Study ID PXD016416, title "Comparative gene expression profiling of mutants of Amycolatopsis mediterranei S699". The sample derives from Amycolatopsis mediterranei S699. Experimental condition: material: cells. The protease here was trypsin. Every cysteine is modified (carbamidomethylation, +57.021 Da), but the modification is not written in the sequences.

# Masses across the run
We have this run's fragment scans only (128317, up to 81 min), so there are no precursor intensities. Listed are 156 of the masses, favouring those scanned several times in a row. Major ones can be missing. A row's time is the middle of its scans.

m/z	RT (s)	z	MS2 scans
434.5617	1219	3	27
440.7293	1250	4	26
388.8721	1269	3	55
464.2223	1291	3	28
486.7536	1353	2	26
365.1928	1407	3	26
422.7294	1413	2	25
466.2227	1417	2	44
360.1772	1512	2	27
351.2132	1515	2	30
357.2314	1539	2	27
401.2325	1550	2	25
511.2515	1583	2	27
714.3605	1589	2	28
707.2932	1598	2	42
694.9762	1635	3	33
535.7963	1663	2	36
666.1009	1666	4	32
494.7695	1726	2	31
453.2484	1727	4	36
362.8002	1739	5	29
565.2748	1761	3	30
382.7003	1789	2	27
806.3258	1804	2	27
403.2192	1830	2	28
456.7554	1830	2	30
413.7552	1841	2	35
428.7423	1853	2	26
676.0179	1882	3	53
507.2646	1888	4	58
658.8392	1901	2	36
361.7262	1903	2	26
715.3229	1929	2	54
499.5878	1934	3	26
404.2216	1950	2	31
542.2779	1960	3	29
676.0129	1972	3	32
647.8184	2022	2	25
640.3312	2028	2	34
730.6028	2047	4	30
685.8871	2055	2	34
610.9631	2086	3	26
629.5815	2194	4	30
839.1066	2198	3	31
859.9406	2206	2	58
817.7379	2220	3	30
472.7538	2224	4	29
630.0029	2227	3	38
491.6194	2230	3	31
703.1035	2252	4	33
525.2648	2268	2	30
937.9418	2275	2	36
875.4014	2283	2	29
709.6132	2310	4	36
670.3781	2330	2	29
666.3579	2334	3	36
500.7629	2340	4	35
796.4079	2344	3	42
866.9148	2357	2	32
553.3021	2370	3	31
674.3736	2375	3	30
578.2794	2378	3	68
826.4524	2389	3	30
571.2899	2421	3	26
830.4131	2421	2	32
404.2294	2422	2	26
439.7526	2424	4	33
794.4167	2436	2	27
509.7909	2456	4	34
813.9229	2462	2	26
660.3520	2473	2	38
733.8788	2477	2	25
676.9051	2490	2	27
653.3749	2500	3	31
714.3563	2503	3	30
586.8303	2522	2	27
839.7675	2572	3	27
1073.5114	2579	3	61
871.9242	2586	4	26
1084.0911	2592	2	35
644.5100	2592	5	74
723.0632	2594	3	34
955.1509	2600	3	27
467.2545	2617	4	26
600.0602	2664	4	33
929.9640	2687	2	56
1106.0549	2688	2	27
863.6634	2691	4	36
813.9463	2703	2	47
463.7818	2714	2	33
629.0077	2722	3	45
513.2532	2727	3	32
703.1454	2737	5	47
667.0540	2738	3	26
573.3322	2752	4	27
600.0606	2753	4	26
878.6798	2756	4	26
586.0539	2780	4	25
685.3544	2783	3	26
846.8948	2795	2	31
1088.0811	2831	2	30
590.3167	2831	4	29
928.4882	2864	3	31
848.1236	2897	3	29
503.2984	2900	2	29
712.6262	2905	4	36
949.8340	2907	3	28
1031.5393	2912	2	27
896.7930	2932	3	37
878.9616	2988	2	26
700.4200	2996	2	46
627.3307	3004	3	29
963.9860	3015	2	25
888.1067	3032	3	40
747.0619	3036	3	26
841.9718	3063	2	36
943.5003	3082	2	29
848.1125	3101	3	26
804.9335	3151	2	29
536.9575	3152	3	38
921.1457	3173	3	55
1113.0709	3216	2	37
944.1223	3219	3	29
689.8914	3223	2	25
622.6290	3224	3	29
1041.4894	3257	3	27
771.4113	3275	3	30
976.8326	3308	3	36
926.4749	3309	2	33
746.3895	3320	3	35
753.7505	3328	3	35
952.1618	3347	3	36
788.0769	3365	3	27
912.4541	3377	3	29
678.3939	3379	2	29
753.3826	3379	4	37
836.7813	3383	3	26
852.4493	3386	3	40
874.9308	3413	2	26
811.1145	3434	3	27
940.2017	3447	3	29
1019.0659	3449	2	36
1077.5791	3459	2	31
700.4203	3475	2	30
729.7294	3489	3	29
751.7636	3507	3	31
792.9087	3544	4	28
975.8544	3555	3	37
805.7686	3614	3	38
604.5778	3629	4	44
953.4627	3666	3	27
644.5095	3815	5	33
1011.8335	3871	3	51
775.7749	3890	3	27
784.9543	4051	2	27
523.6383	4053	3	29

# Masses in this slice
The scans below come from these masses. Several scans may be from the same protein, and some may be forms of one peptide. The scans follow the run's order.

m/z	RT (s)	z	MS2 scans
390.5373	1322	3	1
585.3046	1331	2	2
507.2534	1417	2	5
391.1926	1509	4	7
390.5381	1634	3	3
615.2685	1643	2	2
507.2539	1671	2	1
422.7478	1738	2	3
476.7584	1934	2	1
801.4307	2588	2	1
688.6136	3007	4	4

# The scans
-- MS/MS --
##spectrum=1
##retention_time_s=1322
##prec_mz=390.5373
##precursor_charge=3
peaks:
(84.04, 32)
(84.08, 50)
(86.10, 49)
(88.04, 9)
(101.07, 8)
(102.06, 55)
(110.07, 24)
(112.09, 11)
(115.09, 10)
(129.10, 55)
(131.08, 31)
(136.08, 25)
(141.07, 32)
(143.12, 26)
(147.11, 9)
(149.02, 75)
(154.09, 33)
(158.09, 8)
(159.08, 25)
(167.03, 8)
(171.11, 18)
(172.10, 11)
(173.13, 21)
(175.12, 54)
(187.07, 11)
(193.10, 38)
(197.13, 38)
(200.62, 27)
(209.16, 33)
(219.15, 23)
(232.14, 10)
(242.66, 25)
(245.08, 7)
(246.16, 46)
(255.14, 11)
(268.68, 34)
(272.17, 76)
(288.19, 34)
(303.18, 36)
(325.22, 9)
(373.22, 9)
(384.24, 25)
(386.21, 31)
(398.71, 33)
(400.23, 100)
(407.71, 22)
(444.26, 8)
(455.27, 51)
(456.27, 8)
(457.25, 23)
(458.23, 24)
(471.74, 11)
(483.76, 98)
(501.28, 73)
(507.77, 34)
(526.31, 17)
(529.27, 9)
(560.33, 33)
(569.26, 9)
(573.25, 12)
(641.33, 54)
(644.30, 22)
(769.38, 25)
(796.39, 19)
Proposed peptide: RAGVAADEPAGR
Match confidence: very high, 99%
Assignments: 84.04 = immonium E-H2O, 88.04 = immonium D, 102.06 = immonium E, 112.09 = immonium R-NH3, 158.09 = y1-NH3+, 175.12 = y1+, 200.62 = y4++, 232.14 = y2+, 255.14 = b6-NH3++, 303.18 = y3+, 384.24 = b4+, 400.23 = y4+, 455.27 = b5+, 471.74 = y10++, 526.31 = b6+, 529.27 = y5+, 641.33 = b7+, 644.30 = y6+

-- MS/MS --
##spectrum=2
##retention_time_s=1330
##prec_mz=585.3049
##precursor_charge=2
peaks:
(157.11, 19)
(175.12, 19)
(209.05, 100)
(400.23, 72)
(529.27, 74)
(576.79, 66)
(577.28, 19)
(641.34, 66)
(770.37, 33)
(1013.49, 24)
The same neutral mass as scan 1, at another charge and at about the same time. The peaks in common include that scan's b7+, y1+, y4+ and y5+.
Proposed peptide: RAGVAADEPAGR
Match confidence: high, 90%
Assignments: 157.11 = y1-H2O+, 175.12 = y1+, 400.23 = y4+, 529.27 = y5+, 576.79 = parent-NH3++, 641.34 = b7+, 770.37 = b8+, 1013.49 = y11+

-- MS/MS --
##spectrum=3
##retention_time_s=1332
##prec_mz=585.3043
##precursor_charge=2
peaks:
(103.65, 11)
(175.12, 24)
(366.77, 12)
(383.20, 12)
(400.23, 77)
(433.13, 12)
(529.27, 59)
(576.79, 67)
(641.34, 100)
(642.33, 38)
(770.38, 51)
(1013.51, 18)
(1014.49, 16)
Same precursor as scan 2 and at about the same time. The peaks in common include that scan's b7+, b8+, y1+, y4+, y5+ and y11+.
Proposed peptide: RAGVAADEPAGR
Match confidence: high, 90%
Assignments: 175.12 = y1+, 383.20 = y4-NH3+, 400.23 = y4+, 529.27 = y5+, 576.79 = parent-NH3++, 641.34 = b7+, 770.38 = b8+, 1013.51 = y11+

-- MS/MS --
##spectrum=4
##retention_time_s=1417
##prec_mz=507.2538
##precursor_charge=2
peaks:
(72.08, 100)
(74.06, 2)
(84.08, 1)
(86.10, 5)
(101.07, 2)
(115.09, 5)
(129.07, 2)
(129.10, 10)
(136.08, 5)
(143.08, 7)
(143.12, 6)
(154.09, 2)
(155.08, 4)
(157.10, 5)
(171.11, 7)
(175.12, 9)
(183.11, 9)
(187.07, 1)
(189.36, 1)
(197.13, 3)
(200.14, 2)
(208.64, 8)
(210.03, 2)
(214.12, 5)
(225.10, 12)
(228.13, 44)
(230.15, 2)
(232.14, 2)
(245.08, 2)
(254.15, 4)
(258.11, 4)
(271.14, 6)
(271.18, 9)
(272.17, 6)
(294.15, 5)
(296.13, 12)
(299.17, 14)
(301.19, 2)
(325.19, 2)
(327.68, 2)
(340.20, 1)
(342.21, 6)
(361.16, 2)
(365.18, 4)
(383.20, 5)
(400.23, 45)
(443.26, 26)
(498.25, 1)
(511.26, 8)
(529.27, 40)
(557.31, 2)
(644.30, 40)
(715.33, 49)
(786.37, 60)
Against scan 1, the neutral mass is about 156.10 Da lighter. Shared peaks include that scan's y1+, y2+, y4+, y5+ and y6+. Shifted by that mass: scan 1's b4+ to 228.13 (b3+ here), b5+ to 299.17 (b4+ here).
Proposed peptide: AGVAADEPAGR
Match confidence: very high, 99%
Assignments: 72.08 = immonium V, 101.07 = a2+, 115.09 = internal-AA-CO, 129.07 = b2+, 129.10 = internal-GV-CO, 143.08 = internal-AA, 143.12 = internal-VA-CO, 157.10 = internal-GV, 171.11 = internal-VA, 175.12 = y1+, 187.07 = internal-AD, 200.14 = a3+, 228.13 = b3+, 232.14 = y2+, 245.08 = internal-DE, 258.11 = internal-AAD, 271.18 = a4+, 299.17 = b4+, 383.20 = y4-NH3+, 400.23 = y4+, 498.25 = parent-H2O++, 511.26 = y5-H2O+, 529.27 = y5+, 644.30 = y6+, 715.33 = y7+, 786.37 = y8+

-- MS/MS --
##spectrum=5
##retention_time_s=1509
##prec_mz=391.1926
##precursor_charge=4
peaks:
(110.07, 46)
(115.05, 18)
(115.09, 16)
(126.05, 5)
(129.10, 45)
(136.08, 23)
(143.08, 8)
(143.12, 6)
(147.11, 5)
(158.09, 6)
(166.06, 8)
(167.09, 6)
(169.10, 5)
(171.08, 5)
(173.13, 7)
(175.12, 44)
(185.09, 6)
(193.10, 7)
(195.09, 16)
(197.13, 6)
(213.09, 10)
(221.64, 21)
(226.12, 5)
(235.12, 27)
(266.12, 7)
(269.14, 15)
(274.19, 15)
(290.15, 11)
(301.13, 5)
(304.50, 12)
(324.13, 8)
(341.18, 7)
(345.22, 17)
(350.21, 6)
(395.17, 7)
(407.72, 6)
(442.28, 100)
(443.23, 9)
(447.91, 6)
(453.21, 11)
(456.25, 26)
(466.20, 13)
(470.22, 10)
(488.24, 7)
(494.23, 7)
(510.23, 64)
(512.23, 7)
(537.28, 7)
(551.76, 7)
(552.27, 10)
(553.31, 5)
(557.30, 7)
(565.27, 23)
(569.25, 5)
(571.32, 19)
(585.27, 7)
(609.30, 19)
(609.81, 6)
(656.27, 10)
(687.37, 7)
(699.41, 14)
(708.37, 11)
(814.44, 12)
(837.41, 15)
Proposed peptide: no confident match
A peptide near this m/z would explain some peaks: AAGHEVVGYDR [z=3] - 143.08 = b2+, 175.12 = y1+, 290.15 = y2+, 453.21 = y3+, 510.23 = y4+, 565.27 = b6+, 609.30 = y5+, 708.37 = y6+, 837.41 = y7+

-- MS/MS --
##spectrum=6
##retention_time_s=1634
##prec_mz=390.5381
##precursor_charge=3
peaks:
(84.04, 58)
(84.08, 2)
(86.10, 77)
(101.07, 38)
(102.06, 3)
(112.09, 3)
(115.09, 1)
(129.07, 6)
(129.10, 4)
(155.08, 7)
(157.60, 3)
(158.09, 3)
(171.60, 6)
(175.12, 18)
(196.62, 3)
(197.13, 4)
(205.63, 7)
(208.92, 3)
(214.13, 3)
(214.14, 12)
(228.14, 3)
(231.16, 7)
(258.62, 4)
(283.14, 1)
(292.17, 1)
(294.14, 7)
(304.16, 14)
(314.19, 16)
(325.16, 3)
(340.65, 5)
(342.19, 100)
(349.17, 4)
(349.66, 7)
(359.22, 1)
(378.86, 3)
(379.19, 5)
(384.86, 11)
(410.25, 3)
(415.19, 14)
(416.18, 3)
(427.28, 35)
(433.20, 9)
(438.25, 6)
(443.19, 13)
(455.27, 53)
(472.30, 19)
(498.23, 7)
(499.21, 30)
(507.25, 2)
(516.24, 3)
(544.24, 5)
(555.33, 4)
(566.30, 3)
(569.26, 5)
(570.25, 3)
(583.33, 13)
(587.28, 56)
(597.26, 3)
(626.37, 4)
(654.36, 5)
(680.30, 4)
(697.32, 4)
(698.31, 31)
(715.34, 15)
Against scan 4, this peptide measures about 156.10 Da heavier. Recurring here: that scan's y1+ and y7+. Shifted by that mass: that scan's b4+ to 455.27 (b5+ here).
Proposed peptide: RAGVAADEPAGR
Match confidence: low, 60%
Assignments: 84.04 = immonium E-H2O, 102.06 = immonium E, 112.09 = immonium R-NH3, 158.09 = y1-NH3+, 175.12 = y1+, 228.14 = b5++, 349.17 = y7-H2O++, 349.66 = y7-NH3++, 384.86 = parent-NH3+++, 427.28 = a5+, 438.25 = b5-NH3+, 455.27 = b5+, 507.25 = y11++, 697.32 = y7-H2O+, 698.31 = y7-NH3+, 715.34 = y7+

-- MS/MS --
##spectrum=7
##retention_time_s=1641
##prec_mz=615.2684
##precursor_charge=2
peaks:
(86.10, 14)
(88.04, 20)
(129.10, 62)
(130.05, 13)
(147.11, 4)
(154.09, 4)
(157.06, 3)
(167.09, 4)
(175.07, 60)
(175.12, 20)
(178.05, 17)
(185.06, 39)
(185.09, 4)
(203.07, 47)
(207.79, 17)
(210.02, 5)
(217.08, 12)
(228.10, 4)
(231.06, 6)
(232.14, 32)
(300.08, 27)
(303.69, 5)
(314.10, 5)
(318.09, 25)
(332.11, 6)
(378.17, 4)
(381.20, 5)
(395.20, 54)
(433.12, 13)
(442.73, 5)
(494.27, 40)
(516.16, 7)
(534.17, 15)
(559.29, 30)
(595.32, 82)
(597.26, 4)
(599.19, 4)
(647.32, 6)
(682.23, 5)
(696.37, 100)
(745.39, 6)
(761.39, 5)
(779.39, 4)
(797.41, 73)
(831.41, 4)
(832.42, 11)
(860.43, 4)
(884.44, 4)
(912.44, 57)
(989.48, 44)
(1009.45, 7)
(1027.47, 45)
Proposed peptide: DSDDTTTVYGR
Match confidence: very high, 99%
Assignments: 88.04 = a1+, 175.07 = a2+, 175.12 = y1+, 185.06 = b2-H2O+, 203.07 = b2+, 217.08 = internal-DT, 231.06 = internal-DD, 232.14 = y2+, 300.08 = b3-H2O+, 314.10 = internal-DDT-H2O, 318.09 = b3+, 332.11 = internal-DDT, 378.17 = y3-NH3+, 395.20 = y3+, 433.12 = b4+, 494.27 = y4+, 516.16 = b5-H2O+, 534.17 = b5+, 595.32 = y5+, 696.37 = y6+, 797.41 = y7+, 912.44 = y8+, 1009.45 = y9-H2O+, 1027.47 = y9+

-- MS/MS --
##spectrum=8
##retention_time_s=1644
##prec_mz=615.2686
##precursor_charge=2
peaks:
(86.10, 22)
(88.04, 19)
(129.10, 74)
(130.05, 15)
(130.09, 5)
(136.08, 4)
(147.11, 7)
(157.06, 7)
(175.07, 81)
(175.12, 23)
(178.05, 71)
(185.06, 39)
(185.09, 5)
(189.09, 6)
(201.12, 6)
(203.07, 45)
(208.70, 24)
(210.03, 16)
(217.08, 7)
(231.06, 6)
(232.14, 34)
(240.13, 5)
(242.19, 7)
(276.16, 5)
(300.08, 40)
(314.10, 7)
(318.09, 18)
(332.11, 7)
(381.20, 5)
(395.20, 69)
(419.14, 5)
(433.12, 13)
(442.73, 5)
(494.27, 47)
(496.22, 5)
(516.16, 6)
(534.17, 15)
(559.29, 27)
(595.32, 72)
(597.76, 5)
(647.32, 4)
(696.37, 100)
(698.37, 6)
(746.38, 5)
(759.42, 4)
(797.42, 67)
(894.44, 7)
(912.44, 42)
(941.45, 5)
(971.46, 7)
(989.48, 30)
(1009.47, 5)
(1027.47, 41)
The same precursor as scan 7 and at about the same time. The peaks in common include that scan's y2+, y3+, y4+, y5+, y6+, y7+, y8+ and y9+.
Proposed peptide: DSDDTTTVYGR
Match confidence: very high, 99%
Assignments: 88.04 = a1+, 136.08 = immonium Y, 175.07 = a2+, 175.12 = y1+, 185.06 = b2-H2O+, 189.09 = internal-DT-CO, 201.12 = internal-TV, 203.07 = b2+, 217.08 = internal-DT, 231.06 = internal-DD, 232.14 = y2+, 300.08 = b3-H2O+, 314.10 = internal-DDT-H2O, 318.09 = b3+, 332.11 = internal-DDT, 395.20 = y3+, 419.14 = internal-SDDT, 433.12 = b4+, 494.27 = y4+, 516.16 = b5-H2O+, 534.17 = b5+, 595.32 = y5+, 696.37 = y6+, 797.42 = y7+, 912.44 = y8+, 1027.47 = y9+

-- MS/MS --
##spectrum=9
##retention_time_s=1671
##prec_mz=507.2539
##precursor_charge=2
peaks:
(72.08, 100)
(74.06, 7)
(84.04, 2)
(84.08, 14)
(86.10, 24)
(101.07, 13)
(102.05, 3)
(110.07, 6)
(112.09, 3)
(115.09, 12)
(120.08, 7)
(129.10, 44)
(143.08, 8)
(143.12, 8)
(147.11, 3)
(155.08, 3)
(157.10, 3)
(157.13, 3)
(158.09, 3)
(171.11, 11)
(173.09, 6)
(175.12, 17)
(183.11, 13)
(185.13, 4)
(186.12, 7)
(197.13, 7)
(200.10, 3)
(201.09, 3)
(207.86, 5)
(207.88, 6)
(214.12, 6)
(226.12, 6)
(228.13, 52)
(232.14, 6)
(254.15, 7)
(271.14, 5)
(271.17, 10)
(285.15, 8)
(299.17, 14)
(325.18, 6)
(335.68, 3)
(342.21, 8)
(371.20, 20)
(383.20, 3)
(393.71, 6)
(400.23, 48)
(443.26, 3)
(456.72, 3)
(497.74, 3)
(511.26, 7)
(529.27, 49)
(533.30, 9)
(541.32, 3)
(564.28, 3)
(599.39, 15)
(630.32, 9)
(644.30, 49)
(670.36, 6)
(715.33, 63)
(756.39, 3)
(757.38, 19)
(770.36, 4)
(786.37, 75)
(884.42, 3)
Same precursor as scan 4, but 4 min later. Shared peaks include scan 4's b4+, y1+, y2+, y4+, y5+, y6+, y7+ and y8+.
Proposed peptide: AGVAADEPAGR
Match confidence: very high, 99%
Assignments: 72.08 = immonium V, 84.04 = immonium E-H2O, 101.07 = a2+, 102.05 = immonium E, 112.09 = immonium R-NH3, 115.09 = internal-AA-CO, 129.10 = internal-GV-CO, 143.08 = internal-AA, 143.12 = internal-VA-CO, 157.10 = internal-GV, 158.09 = y1-NH3+, 171.11 = internal-VA, 175.12 = y1+, 226.12 = internal-PAG, 228.13 = b3+, 232.14 = y2+, 271.17 = a4+, 299.17 = b4+, 383.20 = y4-NH3+, 400.23 = y4+, 511.26 = y5-H2O+, 529.27 = y5+, 644.30 = y6+, 715.33 = y7+, 786.37 = y8+

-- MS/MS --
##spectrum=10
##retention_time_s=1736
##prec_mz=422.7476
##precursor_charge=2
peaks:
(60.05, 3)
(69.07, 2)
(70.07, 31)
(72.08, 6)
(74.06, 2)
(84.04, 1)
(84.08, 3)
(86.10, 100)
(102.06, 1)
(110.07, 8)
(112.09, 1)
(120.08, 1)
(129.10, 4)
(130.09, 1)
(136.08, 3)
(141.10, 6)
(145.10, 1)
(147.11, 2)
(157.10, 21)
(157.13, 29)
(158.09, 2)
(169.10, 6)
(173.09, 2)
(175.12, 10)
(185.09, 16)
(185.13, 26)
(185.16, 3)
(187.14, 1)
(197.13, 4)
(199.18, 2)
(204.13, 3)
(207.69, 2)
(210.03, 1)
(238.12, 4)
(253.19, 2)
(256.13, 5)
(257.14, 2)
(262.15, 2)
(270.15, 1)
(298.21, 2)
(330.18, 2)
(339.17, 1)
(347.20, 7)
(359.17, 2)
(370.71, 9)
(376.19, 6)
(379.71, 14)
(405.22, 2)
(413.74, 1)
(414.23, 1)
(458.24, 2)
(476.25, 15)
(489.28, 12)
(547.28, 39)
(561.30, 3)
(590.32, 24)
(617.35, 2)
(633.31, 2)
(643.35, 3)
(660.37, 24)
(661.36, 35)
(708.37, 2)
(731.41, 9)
Proposed peptide: LAIAETAR
Match confidence: very high, 99%
Assignments: 74.06 = immonium T, 84.04 = immonium E-H2O, 86.10 = immonium L/I, 102.06 = immonium E, 112.09 = immonium R-NH3, 145.10 = internal-TA-CO, 157.13 = a2+, 158.09 = y1-NH3+, 173.09 = internal-TA, 175.12 = y1+, 185.13 = b2+, 298.21 = b3+, 330.18 = y3-NH3+, 347.20 = y3+, 413.74 = parent-H2O++, 414.23 = parent-NH3++, 458.24 = y4-H2O+, 476.25 = y4+, 547.28 = y5+, 643.35 = y6-NH3+, 660.37 = y6+, 731.41 = y7+

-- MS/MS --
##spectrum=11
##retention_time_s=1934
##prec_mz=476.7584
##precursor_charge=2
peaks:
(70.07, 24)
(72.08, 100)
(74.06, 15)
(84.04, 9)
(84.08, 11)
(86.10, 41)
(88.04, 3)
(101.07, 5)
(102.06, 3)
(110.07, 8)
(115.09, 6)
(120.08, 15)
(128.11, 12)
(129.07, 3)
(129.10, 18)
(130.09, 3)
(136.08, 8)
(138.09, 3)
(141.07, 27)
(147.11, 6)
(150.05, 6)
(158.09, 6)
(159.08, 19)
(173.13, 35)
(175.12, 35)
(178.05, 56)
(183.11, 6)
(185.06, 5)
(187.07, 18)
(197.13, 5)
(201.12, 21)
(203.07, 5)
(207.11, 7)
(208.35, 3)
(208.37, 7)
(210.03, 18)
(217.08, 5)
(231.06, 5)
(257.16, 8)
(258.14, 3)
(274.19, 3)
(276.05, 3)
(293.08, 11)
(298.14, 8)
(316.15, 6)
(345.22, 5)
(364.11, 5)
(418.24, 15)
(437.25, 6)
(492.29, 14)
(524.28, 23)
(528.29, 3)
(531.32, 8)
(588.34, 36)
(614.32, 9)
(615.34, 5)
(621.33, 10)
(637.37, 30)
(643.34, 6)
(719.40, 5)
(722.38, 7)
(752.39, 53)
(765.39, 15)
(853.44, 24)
Proposed peptide: VTDLSYVR
Match confidence: very high, 99%
Assignments: 72.08 = immonium V, 74.06 = immonium T, 86.10 = immonium L/I, 88.04 = immonium D, 136.08 = immonium Y, 158.09 = y1-NH3+, 173.13 = a2+, 175.12 = y1+, 183.11 = b2-H2O+, 201.12 = b2+, 217.08 = internal-TD, 257.16 = y2-NH3+, 274.19 = y2+, 298.14 = b3-H2O+, 316.15 = b3+, 437.25 = y3+, 524.28 = y4+, 637.37 = y5+, 752.39 = y6+, 853.44 = y7+

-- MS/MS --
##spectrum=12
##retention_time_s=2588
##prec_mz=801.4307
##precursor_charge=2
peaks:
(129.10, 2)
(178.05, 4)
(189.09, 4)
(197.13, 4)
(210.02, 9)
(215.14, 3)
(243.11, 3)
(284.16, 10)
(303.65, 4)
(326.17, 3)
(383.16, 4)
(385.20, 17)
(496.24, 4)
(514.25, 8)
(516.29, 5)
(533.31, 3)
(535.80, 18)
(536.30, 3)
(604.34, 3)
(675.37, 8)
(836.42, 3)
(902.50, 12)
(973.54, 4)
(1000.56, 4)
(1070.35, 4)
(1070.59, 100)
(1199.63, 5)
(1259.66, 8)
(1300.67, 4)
Proposed peptide: STLTEPAGGIAAGTVTR
Match confidence: very high, 99%
Assignments: 189.09 = b2+, 197.13 = internal-TL-H2O, 215.14 = internal-TL, 284.16 = b3-H2O+, 385.20 = b4-H2O+, 514.25 = b5-H2O+, 516.29 = y5-NH3+, 533.31 = y5+, 535.80 = y12++, 604.34 = y6+, 675.37 = y7+, 902.50 = y10+, 973.54 = y11+, 1070.59 = y12+, 1199.63 = y13+, 1300.67 = y14+

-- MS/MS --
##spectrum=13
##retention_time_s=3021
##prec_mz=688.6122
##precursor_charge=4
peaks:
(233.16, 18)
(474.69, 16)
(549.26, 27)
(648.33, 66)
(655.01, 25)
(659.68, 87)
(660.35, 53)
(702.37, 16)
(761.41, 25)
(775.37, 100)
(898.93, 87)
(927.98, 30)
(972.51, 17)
Proposed peptide: DRFAGLDLRPLADAVGEGHLVSTGER
Match confidence: low, 60%
Assignments: 549.26 = y5+, 648.33 = y6+, 659.68 = y19+++, 660.35 = b6+, 761.41 = y7+, 775.37 = b7+

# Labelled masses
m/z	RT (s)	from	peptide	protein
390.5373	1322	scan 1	RAGVAADEPAGR	Magnesium chelatase subunit ChlI (A0A9R0NZH4)
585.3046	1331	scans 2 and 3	RAGVAADEPAGR	Magnesium chelatase subunit ChlI (A0A9R0NZH4)
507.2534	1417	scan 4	AGVAADEPAGR	Magnesium chelatase subunit ChlI (A0A9R0NZH4)
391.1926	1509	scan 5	unlabelled	-
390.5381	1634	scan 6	RAGVAADEPAGR (uncertain)	Magnesium chelatase subunit ChlI (A0A9R0NZH4), if the peptide is right
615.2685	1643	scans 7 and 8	DSDDTTTVYGR	Magnesium chelatase subunit ChlI (A0A9R0NZH4)
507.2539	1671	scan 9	AGVAADEPAGR	Magnesium chelatase subunit ChlI (A0A9R0NZH4)
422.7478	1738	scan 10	LAIAETAR	Magnesium chelatase subunit ChlI (A0A9R0NZH4)
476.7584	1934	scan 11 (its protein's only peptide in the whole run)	VTDLSYVR	YdbS-like PH domain-containing protein (A0A9R0U6H4) (rests on one peptide)
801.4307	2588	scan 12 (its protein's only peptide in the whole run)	STLTEPAGGIAAGTVTR	Uncharacterized protein (A0A9R0P2F5) (rests on one peptide)
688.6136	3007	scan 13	DRFAGLDLRPLADAVGEGHLVSTGER (uncertain)	Magnesium chelatase subunit ChlI (A0A9R0NZH4), if the peptide is right

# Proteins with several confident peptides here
- Scans 1, 2, 3, 4, 7, 8, 9 and 10: 4 peptides of Magnesium chelatase subunit ChlI (RAM_25115, A0A9R0NZH4). These scans cover residues 368-375, 423-434 and 455-465 of its 465 residues. Scans 6 and 13 may belong here too.